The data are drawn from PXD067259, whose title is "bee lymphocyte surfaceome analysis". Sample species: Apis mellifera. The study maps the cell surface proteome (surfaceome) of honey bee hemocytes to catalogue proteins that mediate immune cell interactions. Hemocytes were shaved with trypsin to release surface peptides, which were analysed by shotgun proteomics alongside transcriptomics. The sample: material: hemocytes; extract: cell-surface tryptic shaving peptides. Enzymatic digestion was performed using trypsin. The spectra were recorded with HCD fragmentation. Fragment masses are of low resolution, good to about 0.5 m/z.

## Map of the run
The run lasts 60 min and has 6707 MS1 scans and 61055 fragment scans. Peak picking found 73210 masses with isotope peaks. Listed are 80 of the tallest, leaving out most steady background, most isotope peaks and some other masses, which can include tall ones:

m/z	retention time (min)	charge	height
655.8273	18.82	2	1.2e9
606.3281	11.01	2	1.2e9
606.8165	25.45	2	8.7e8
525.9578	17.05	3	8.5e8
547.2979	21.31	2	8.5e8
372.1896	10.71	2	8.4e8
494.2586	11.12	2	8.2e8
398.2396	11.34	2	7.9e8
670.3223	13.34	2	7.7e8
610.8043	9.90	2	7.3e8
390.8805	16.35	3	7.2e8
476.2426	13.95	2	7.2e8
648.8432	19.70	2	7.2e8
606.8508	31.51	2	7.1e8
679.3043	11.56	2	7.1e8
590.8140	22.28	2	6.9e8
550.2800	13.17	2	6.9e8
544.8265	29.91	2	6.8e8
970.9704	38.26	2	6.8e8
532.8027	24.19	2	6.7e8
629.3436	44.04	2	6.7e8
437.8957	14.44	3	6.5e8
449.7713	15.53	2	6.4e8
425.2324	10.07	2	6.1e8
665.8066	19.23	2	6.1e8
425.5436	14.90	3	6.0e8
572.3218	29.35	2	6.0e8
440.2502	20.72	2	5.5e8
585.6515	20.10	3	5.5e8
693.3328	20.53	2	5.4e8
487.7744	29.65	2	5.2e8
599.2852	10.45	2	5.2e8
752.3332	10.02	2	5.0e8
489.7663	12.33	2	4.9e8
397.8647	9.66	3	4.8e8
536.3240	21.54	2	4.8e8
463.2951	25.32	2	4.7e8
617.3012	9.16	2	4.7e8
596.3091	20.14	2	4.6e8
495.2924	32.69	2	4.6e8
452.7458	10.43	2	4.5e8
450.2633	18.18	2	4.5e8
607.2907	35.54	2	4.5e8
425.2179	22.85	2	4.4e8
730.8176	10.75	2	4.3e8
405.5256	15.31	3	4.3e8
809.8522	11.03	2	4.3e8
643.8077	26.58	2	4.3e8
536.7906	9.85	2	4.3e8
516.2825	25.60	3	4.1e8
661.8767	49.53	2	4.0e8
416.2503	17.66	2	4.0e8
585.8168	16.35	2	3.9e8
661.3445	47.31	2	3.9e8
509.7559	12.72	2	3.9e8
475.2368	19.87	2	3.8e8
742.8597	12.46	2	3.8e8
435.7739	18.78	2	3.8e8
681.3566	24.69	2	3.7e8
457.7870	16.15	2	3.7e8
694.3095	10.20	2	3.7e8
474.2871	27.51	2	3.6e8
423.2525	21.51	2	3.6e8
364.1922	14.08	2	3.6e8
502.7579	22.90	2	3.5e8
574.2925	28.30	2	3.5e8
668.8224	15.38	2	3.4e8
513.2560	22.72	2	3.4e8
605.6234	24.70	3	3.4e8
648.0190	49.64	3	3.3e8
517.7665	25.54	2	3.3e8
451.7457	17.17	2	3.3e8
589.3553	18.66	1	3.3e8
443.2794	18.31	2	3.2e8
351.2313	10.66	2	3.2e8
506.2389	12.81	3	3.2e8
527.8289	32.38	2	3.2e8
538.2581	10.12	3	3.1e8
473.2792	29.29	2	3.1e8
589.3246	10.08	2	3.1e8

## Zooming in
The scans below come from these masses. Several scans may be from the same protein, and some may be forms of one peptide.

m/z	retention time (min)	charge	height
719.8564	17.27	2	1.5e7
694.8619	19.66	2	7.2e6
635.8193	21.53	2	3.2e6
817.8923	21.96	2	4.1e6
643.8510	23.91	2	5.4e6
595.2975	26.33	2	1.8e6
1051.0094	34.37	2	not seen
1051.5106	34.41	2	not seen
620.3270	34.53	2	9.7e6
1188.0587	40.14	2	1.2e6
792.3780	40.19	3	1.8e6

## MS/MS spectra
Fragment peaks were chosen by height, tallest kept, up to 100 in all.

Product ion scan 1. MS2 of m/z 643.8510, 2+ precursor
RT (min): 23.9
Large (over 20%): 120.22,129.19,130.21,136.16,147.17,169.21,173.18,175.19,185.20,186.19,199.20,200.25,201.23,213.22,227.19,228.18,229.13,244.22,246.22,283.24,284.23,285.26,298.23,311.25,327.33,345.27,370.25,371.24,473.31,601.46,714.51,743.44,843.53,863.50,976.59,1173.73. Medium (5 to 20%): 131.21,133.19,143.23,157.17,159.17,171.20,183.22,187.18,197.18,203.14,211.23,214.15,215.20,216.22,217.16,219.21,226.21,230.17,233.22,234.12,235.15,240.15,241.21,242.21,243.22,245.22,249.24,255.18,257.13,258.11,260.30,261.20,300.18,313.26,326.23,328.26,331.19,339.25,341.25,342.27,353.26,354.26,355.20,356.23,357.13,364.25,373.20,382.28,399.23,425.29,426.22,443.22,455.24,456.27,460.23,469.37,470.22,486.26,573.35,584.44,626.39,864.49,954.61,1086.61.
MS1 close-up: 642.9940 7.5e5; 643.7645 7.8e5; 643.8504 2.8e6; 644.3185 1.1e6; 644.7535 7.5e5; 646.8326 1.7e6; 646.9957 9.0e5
ID: ISDQELQQVVK (confidence 99%)
Fragment annotation: y1-18 = 129.19, y1 = 147.17, a2 = 173.18, b2-18 = 183.22, b2 = 201.23, y2-18 = 228.18, y2 = 246.22, b3-18 = 298.23, y3-18 = 327.33, y3 = 345.27, b4-18 = 426.22, y4 = 473.31, b5 = 573.35, y5 = 601.46, y6 = 714.51, y7 = 843.53, y8-17 = 954.61, y9 = 1086.61, y10 = 1173.73

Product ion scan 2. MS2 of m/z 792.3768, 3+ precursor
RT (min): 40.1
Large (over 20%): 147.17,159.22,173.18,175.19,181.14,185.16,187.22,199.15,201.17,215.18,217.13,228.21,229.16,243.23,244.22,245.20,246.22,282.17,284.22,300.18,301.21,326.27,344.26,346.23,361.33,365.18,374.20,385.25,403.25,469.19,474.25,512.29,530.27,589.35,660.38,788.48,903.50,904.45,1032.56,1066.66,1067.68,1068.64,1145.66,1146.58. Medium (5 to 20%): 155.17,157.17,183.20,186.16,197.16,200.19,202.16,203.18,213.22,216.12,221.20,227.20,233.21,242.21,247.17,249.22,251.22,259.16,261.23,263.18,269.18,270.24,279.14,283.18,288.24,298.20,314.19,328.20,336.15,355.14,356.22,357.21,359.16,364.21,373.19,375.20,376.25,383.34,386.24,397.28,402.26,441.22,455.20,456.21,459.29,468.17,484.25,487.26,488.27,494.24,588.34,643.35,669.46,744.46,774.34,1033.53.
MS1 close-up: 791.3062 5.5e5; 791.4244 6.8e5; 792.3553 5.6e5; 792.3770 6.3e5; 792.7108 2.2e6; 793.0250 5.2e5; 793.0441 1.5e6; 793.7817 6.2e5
ID: DEELTPTTTEIIEDQADIDAR (confidence 99%)
Fragment annotation: y1-18 = 157.17, y1 = 175.19, a2 = 217.13, y2-18 = 228.21, y2-17 = 229.16, b2 = 245.20, y2 = 246.22, y3-17 = 344.26, a3 = 346.23, b3-18 = 356.22, y3 = 361.33, b3 = 374.20, b3+i = 375.20, a4 = 459.29, y4 = 474.25, b4 = 487.26, b5 = 588.34, y5 = 589.35, y6-17 = 643.35, y6 = 660.38, y7 = 788.48, y8 = 903.50, y9 = 1032.56, y9+i = 1033.53, y10 = 1145.66, y10+i = 1146.58

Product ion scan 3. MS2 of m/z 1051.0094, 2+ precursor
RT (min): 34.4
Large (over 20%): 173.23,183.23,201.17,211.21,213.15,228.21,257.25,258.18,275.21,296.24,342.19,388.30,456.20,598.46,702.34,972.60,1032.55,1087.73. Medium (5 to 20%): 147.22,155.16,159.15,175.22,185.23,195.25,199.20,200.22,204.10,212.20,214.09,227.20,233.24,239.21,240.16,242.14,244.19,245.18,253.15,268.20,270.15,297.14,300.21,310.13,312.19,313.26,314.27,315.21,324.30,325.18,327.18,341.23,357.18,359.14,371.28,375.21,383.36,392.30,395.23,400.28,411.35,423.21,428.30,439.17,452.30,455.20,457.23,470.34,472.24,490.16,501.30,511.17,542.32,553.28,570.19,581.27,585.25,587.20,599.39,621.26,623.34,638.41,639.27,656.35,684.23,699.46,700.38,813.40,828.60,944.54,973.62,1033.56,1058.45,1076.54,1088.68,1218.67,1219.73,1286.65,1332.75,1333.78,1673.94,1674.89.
ID: LSINPDENMDGSETPLIQK (confidence 99%)
Fragment annotation: y1 = 147.22, a2 = 173.23, b2-18 = 183.23, b2 = 201.17, y2-18 = 257.25, y2-17 = 258.18, y2 = 275.21, b3-18 = 296.24, b3 = 314.27, y3-17 = 371.28, y3 = 388.30, a4 = 400.28, b4-17 = 411.35, b4 = 428.30, y4 = 501.30, y5 = 598.46, y5+i = 599.39, b6-17 = 623.34, y6 = 699.46, y6+i = 700.38, y7 = 828.60, y9 = 972.60, y9+i = 973.62, y10 = 1087.73, y10+i = 1088.68, y11 = 1218.67, y11+i = 1219.73, y12 = 1332.75, y12+i = 1333.78, y15 = 1673.94, y15+i = 1674.89

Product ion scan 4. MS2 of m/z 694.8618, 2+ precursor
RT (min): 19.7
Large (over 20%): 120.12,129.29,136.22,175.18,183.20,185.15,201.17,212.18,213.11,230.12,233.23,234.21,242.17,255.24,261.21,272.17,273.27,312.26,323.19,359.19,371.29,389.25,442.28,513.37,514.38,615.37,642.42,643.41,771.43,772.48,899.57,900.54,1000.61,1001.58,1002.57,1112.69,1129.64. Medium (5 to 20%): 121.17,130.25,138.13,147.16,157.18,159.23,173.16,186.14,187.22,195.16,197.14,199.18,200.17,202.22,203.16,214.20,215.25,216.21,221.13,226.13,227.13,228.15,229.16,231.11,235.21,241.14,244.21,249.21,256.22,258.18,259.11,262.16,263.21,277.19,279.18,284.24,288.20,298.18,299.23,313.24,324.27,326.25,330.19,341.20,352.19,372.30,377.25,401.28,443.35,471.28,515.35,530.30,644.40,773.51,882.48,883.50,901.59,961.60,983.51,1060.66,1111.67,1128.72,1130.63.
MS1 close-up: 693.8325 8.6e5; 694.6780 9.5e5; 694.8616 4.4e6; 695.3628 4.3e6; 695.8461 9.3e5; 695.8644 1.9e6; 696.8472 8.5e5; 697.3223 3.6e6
ID: FLQTQEEAAVPR (confidence 99%)
Fragment annotation: y1-18 = 157.18, y1 = 175.18, a2 = 233.23, y2-17 = 255.24, b2 = 261.21, y2 = 272.17, y3 or b3-18 = 371.29, b3 = 389.25, y4 = 442.28, y5 = 513.37, y6 = 642.42, y7 = 771.43, y8-17 = 882.48, y8 = 899.57, y9-17 = 983.51, y9 = 1000.61, y10 = 1128.72

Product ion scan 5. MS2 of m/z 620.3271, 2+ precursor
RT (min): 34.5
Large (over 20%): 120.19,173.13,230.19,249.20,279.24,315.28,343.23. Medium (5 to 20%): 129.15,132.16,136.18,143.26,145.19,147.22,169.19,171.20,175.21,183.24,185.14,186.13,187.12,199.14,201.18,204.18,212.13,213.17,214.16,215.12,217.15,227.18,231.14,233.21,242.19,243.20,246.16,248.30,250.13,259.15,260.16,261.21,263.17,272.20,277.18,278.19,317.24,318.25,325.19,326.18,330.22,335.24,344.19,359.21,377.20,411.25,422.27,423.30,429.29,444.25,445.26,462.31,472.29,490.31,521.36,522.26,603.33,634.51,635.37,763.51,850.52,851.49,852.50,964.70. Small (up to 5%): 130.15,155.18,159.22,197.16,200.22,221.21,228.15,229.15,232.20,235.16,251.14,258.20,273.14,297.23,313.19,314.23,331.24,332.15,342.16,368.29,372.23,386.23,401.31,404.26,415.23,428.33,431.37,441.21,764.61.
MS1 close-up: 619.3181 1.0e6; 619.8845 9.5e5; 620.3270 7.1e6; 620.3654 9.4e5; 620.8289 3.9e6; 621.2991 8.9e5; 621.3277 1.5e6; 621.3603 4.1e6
ID: EFLSEIVSSTK (confidence 99%)
Fragment annotation: Imm-F = 120.19, y1-18 = 129.15, y1 = 147.22, y2-18 = 230.19, y2 = 248.30, a2 = 249.20, b2-18 = 259.15, y5(2+) = 261.21, b2 = 277.18, y3-18 = 317.24, y3 = 335.24, b3-18 = 372.23, y4-18 = 404.26, y4 = 422.27, y5 = 521.36, y6 = 634.51, y7 = 763.51, y7+i = 764.61, y8 = 850.52

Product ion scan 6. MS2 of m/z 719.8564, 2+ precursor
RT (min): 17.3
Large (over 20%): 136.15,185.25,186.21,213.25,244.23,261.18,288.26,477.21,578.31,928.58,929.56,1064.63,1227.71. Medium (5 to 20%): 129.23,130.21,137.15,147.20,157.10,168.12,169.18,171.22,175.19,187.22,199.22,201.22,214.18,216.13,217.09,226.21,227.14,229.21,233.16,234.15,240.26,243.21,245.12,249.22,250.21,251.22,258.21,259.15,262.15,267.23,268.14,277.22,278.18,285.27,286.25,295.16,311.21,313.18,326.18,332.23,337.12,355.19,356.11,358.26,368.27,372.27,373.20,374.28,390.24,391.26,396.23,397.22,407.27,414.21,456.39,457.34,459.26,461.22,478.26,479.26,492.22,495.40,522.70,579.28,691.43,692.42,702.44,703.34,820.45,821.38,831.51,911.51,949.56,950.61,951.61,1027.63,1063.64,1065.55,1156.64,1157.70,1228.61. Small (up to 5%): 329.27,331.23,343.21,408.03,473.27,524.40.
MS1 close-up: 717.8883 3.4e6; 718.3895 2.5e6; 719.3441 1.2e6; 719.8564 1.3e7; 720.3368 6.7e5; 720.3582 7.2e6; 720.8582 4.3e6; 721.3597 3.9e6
ID: VLYNEELTSENK (confidence 99%)
Fragment annotation: y1-18 = 129.23, Imm-Y = 136.15, y1 = 147.20, a2 = 185.25, b2 = 213.25, y2-18 = 243.21, y2-17 = 244.23, y2 = 261.18, b3-18 = 358.26, y3-18 = 372.27, y3-17 = 373.20, y3 = 390.24, y4-18 = 459.26, b4-17 = 473.27, y4 = 477.21, y5 = 578.31, y6 = 691.43, y7 = 820.45, y8 = 949.56, y9 = 1063.64

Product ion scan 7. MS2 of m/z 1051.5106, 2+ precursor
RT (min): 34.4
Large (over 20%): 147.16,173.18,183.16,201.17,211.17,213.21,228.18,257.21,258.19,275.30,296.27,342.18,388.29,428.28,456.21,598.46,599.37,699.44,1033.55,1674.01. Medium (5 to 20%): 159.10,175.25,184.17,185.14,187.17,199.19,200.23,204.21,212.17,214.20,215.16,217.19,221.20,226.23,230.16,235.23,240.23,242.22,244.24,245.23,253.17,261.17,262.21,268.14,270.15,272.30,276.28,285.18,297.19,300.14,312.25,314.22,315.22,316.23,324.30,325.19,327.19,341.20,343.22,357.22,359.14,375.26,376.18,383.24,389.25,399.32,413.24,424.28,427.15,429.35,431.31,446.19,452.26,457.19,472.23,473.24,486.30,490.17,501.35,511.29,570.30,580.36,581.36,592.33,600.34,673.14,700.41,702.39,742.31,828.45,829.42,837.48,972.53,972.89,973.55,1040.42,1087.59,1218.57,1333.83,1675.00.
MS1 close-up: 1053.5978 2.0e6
ID: LSINPDENMDGSETPLIQK at M+1 (confidence 99%)
Fragment annotation: y1 = 147.16, a2 = 173.18, b2-18 = 183.16, b2 = 201.17, y2-18 = 257.21, y2-17 = 258.19, y2 = 275.30, b3-18 = 296.27, b3 = 314.22, y3 = 388.29, b4 = 428.28, b4+i = 429.35, y4 = 501.35, y5-18 = 580.36, y5-17 = 581.36, y5 = 598.46, y5+i = 599.37, y6 = 699.44, y6+i = 700.41, y7 = 828.45, y15(2+) = 837.48, y9 = 972.53, y10 = 1087.59, y11 = 1218.57

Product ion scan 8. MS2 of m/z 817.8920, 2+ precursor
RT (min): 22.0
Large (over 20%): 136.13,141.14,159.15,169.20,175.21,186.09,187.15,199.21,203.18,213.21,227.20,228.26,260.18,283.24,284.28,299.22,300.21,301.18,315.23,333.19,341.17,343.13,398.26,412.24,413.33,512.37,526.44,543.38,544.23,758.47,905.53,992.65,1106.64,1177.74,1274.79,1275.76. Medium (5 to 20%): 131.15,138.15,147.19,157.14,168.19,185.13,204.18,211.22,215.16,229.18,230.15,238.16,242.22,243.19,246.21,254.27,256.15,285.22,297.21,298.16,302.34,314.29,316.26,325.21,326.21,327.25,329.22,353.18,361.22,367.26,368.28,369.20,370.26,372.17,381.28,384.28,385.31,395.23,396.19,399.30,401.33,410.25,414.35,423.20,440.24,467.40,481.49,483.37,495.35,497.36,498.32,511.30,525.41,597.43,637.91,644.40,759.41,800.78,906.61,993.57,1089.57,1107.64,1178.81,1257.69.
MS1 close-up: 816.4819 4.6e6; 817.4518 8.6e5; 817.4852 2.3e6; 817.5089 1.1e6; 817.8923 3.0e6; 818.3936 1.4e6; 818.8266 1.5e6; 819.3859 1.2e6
ID: SDGTPANSFNTPISAR (confidence 99%)
Fragment annotation: y1 = 175.21, b2-18 = 185.13, b2 = 203.18, y2-18 = 228.26, b3-18 = 242.22, y2 = 246.21, b3 = 260.18, y3-18 = 315.23, y3 or a4 = 333.19, b4-18 = 343.13, b4 = 361.22, b5-18 = 440.24, b6-18 = 511.30, y5-18 = 525.41, y5 = 543.38, y5+i = 544.23, y12(2+) = 637.91, y6 = 644.40, y7 = 758.47, y7+i = 759.41, y8 = 905.53, y8+i = 906.61, y9 = 992.65, y9+i = 993.57, y10-17 = 1089.57, y10 = 1106.64, y10+i = 1107.64, y11 = 1177.74, y11+i = 1178.81, y12-17 = 1257.69, y12 = 1274.79, y12+i = 1275.76

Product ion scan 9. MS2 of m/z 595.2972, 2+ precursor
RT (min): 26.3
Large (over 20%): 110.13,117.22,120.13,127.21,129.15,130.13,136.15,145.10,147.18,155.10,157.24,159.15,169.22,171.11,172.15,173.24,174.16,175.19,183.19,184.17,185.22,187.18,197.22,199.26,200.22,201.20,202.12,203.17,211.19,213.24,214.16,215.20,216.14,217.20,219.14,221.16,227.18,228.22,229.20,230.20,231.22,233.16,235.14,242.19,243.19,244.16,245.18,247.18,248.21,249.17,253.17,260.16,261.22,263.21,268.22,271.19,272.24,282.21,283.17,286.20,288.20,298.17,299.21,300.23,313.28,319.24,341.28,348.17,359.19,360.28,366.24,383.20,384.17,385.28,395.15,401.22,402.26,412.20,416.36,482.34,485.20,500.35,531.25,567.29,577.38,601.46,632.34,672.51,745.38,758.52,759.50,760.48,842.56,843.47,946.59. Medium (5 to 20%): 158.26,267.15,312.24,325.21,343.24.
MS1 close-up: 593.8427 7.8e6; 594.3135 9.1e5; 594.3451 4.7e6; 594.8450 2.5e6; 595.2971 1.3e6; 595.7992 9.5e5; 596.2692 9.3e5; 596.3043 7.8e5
ID: MDTPLTDLQR (confidence 90%)
Fragment annotation: y1-18 = 157.24, y1 = 175.19, a2 = 219.14, b2-18 = 229.20, b2 = 247.18, y2-17 = 286.20, b3 = 348.17, y3 = 416.36, y4 = 531.25, y5 = 632.34, y6 = 745.38, y7 = 842.56, y7+i = 843.47

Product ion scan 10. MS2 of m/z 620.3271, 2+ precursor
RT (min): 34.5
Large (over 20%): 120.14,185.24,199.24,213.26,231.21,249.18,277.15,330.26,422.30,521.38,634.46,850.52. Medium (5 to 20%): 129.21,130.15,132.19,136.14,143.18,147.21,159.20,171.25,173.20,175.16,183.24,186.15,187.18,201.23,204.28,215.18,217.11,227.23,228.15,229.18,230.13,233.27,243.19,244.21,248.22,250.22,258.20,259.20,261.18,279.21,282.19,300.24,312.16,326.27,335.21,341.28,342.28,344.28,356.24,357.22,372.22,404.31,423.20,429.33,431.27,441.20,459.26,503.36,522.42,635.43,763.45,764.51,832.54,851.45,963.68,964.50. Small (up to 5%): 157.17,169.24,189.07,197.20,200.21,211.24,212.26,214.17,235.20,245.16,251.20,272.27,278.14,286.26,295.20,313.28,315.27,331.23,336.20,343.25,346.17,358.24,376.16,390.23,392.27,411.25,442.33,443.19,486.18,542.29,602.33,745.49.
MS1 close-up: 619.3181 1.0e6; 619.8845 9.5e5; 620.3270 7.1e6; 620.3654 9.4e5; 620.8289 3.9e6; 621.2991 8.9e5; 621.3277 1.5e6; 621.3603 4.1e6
Same precursor as scan 5 and at about the same time. Shared peaks include scan 5's y2, y3, y4, y5, y5(2+), y6, y7 and y8.
ID: EFLSEIVSSTK (confidence 99%)
Fragment annotation: Imm-F = 120.14, y1-18 = 129.21, y1 = 147.21, y2-17 = 231.21, y2 = 248.22, a2 = 249.18, b2-18 = 259.20, y5(2+) = 261.18, b2 = 277.15, y3 = 335.21, b3-18 = 372.22, b3 = 390.23, y4-18 = 404.31, y4 = 422.30, y4+i = 423.20, b4-18 = 459.26, y5-18 = 503.36, y5 = 521.38, y5+i = 522.42, y6 = 634.46, y6+i = 635.43, y7-18 = 745.49, y7 = 763.45, y7+i = 764.51, y8-18 = 832.54, y8 = 850.52, y8+i = 851.45, y9 = 963.68, y9+i = 964.50

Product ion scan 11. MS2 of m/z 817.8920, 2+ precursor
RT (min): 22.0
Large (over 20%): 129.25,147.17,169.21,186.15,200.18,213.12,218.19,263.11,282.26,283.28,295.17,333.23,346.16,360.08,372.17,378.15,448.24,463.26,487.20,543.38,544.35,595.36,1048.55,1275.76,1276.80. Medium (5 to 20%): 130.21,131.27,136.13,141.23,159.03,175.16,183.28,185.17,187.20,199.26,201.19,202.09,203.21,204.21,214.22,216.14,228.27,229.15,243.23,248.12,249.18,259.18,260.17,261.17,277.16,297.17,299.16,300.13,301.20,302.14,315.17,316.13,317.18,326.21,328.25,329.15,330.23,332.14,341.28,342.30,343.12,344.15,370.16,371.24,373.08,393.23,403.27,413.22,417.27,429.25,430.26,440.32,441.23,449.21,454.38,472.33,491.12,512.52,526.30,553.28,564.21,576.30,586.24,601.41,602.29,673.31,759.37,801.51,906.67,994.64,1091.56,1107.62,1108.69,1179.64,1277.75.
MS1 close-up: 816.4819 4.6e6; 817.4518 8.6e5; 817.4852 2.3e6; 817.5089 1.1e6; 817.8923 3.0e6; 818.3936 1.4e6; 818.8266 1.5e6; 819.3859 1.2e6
The same precursor as scan 8 and at about the same time. Shared peaks include scan 8's b2, b3 and y5.
ID: SDGTPANSFNTPISAR (confidence 90%)
Fragment annotation: y1 or a2 = 175.16, b2-18 = 185.17, b2 = 203.21, b3 = 260.17, y3-18 = 315.17, y3 = 333.23, b4-18 = 343.12, y4-17 = 429.25, b5-18 = 440.32, y5-17 = 526.30, y5 = 543.38

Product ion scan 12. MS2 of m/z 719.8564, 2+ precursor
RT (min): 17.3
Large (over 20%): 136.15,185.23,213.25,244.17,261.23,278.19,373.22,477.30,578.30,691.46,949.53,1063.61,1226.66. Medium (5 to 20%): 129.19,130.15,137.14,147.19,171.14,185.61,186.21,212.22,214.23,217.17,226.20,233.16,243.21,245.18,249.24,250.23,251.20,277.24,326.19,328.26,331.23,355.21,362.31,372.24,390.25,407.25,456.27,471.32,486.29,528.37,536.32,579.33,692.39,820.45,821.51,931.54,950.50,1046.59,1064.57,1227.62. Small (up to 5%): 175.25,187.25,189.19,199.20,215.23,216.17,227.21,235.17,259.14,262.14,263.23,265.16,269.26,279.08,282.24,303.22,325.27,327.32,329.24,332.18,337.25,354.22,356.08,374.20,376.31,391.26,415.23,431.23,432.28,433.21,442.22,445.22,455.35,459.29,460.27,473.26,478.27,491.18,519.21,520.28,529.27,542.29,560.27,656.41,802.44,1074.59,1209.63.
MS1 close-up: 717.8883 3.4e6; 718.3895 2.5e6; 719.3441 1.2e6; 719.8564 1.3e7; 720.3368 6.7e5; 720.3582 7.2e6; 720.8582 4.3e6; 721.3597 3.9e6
The same precursor as scan 6 and at about the same time. Shared peaks include scan 6's y2, y3, y4, y5, y6, y7, y8 and y9.
ID: VLYNEELTSENK (confidence 99%)
Fragment annotation: y1-18 = 129.19, Imm-Y = 136.15, y1 = 147.19, a2 = 185.23, b2 = 213.25, y2-18 = 243.21, y2-17 = 244.17, y2 = 261.23, y3-18 = 372.24, y3-17 = 373.22, y3-17+i = 374.20, b3 = 376.31, y3 = 390.25, y3+i = 391.26, y4-18 = 459.29, b4-17 = 473.26, y4 = 477.30, y4+i = 478.27, y5 = 578.30, y5+i = 579.33, y6 = 691.46, y6+i = 692.39, y7-18 = 802.44, y7 = 820.45, y7+i = 821.51, y8-18 = 931.54, y8 = 949.53, y8+i = 950.50, y9-17 = 1046.59, y9 = 1063.61, y9+i = 1064.57, y10-17 = 1209.63, y10 = 1226.66, y10+i = 1227.62

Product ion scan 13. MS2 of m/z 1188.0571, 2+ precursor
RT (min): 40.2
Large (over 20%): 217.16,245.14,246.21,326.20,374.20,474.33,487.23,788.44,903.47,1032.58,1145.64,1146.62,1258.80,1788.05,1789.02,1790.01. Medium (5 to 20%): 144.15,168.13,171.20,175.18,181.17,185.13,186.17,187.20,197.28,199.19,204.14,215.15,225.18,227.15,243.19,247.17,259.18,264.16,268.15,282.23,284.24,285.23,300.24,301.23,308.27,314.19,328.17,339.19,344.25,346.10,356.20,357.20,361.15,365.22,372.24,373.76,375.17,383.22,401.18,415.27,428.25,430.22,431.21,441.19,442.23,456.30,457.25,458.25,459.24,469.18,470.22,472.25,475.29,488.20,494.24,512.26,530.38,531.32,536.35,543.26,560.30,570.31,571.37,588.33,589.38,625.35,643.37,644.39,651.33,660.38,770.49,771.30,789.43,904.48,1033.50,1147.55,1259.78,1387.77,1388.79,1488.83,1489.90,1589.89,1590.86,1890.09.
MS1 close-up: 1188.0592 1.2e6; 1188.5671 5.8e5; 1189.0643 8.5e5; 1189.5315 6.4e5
The same neutral mass as scan 2, in a different charge state and at about the same time. Shared peaks include that scan's y3, y4, y5, y6, y7, y8, y9 and y10.
ID: DEELTPTTTEIIEDQADIDAR (confidence 99%)
Fragment annotation: y1 = 175.18, a2 = 217.16, b2-18 = 227.15, b2 = 245.14, y2 = 246.21, y3-17 = 344.25, a3 = 346.10, b3-18 = 356.20, y3 = 361.15, b3 = 374.20, b3+i = 375.17, y4-18 = 456.30, y4-17 = 457.25, a4 = 459.24, b4-18 = 469.18, y4 = 474.33, y4+i = 475.29, b4 = 487.23, b4+i = 488.20, a5 = 560.30, b5-18 = 570.31, b5 = 588.33, y5 = 589.38, y6-17 = 643.37, y6-17+i = 644.39, y6 = 660.38, y7-18 = 770.49, y7 = 788.44, y7+i = 789.43, y8 = 903.47, y8+i = 904.48, y9 = 1032.58, y9+i = 1033.50, y10 = 1145.64, y10+i = 1146.62, y11 = 1258.80, y11+i = 1259.78, y12 = 1387.77, y12+i = 1388.79, y13 = 1488.83, y13+i = 1489.90, y14 = 1589.89, y14+i = 1590.86, y16 = 1788.05, y16+i = 1789.02

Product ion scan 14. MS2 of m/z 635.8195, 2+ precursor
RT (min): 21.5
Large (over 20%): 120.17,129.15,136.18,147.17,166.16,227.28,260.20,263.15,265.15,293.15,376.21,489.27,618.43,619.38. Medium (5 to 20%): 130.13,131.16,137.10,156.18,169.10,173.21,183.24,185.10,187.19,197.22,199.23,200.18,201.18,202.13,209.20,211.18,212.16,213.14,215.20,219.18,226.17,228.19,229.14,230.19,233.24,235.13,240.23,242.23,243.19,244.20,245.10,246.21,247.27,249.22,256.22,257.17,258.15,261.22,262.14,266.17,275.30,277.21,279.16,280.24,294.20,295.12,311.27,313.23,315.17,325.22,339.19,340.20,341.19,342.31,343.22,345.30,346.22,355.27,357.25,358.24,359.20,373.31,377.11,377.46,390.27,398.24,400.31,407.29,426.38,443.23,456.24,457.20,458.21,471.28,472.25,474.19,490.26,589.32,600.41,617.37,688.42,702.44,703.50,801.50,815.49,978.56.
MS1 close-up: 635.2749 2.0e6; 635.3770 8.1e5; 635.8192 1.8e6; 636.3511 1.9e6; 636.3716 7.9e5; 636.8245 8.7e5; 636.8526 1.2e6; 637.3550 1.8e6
ID: YEYLLDQAQK (confidence 99%)
Fragment annotation: y1-18 = 129.15, y1 = 147.17, y2-18 = 257.17, a2 = 265.15, y2 = 275.30, b2 = 293.15, y3 = 346.22, b3 = 456.24, y4 = 474.19, y5 = 589.32, y6 = 702.44, y6+i = 703.50, y7 = 815.49, y8 = 978.56

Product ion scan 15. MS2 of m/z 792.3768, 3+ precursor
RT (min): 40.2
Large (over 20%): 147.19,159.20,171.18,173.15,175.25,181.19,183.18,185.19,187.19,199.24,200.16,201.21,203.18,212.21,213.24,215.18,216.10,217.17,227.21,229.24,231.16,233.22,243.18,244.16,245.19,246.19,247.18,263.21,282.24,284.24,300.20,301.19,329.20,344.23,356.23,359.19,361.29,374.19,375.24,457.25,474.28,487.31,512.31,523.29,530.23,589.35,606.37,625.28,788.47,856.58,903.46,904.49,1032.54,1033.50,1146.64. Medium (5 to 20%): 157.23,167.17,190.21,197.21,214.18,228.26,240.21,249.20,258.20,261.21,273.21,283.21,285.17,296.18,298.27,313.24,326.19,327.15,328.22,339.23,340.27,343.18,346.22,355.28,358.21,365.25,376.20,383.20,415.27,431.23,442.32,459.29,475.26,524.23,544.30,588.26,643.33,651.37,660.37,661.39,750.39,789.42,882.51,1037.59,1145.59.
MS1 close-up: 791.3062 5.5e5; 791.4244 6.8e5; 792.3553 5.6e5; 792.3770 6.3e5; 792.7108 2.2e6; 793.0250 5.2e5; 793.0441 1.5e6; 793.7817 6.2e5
The same precursor as scan 2 and at about the same time. The peaks in common include scan 2's y3, y4, y5, y6, y7, y8, y9 and y10.
ID: DEELTPTTTEIIEDQADIDAR (confidence 99%)
Fragment annotation: y1 = 175.25, a2 = 217.17, y2-17 = 229.24, b4(2+) = 244.16, b2 = 245.19, y2 = 246.19, y3-18 or b6(2+) = 343.18, y3-17 = 344.23, a3 = 346.22, y3 = 361.29, b3 = 374.19, a4 = 459.29, y4 = 474.28, b4 = 487.31, b5 = 588.26, y5 = 589.35, y6-17 = 643.33, y6 = 660.37, y7 = 788.47, y8 = 903.46, y9 = 1032.54, y10 = 1145.59

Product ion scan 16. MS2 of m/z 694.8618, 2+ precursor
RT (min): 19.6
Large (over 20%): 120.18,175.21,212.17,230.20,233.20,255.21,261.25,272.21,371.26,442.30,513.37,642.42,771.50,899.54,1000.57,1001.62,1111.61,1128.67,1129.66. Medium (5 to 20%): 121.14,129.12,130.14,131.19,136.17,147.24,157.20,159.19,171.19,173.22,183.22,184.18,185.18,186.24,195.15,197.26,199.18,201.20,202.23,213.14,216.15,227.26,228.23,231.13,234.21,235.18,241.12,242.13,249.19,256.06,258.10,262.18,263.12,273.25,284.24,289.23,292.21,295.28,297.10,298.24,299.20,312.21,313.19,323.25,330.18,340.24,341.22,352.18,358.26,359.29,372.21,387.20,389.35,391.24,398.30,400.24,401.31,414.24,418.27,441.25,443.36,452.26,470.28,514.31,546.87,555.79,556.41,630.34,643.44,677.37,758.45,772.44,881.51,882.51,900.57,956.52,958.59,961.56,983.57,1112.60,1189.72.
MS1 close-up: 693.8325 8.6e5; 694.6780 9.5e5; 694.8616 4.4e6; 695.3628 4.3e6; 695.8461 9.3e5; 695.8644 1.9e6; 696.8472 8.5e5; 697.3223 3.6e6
The same precursor as scan 4 and at about the same time. The peaks in common include scan 4's y2, y4, y5, y6, y7, y8, y9 and y10.
ID: FLQTQEEAAVPR (confidence 99%)
Fragment annotation: y1-18 = 157.20, y1 = 175.21, a2 = 233.20, y2-17 = 255.21, b2 = 261.25, y2 = 272.21, y3 = 371.26, b3 = 389.35, y4 = 442.30, y4+i = 443.36, y5 = 513.37, y5+i = 514.31, y6 = 642.42, y6+i = 643.44, y7 = 771.50, y7+i = 772.44, y8-18 = 881.51, y8-17 = 882.51, y8 = 899.54, y8+i = 900.57, y9-17 = 983.57, y9 = 1000.57, y9+i = 1001.62, y10-17 = 1111.61, y10-17+i = 1112.60, y10 = 1128.67, y10+i = 1129.66

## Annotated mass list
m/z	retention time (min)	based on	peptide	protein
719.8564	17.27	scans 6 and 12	VLYNEELTSENK	Large ribosomal subunit protein uL3m (A0A7M7GQ90)
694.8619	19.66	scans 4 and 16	FLQTQEEAAVPR	Cell division cycle 5-like protein (A0A7M7RAG4)
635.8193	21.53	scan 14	YEYLLDQAQK	Cell division cycle 5-like protein (A0A7M7RAG4)
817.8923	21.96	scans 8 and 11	SDGTPANSFNTPISAR	Cell division cycle 5-like protein (A0A7M7RAG4)
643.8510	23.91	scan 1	ISDQELQQVVK	Cell division cycle 5-like protein (A0A7M7RAG4)
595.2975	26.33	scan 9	MDTPLTDLQR	Cell division cycle 5-like protein (A0A7M7RAG4)
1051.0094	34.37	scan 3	LSINPDENMDGSETPLIQK	Cell division cycle 5-like protein (A0A7M7RAG4)
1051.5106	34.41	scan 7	LSINPDENMDGSETPLIQK at M+1	Cell division cycle 5-like protein (A0A7M7RAG4)
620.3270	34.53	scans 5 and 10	EFLSEIVSSTK	Large ribosomal subunit protein uL3m (A0A7M7GQ90)
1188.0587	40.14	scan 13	DEELTPTTTEIIEDQADIDAR	Cell division cycle 5-like protein (A0A7M7RAG4)
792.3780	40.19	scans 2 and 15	DEELTPTTTEIIEDQADIDAR	Cell division cycle 5-like protein (A0A7M7RAG4)

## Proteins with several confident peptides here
- Scans 1, 2, 3, 4, 7, 8, 9, 11, 13, 14, 15 and 16: 7 peptides of Cell division cycle 5-like protein (LOC552527, A0A7M7RAG4). These scans cover residues 100-109, 299-309, 412-427, 442-460, 491-511, 550-559 and 737-748 of its 781 residues.
- Scans 5, 6, 10 and 12: 2 peptides of Large ribosomal subunit protein uL3m (552676, A0A7M7GQ90). These scans cover residues 52-74 of its 364 residues.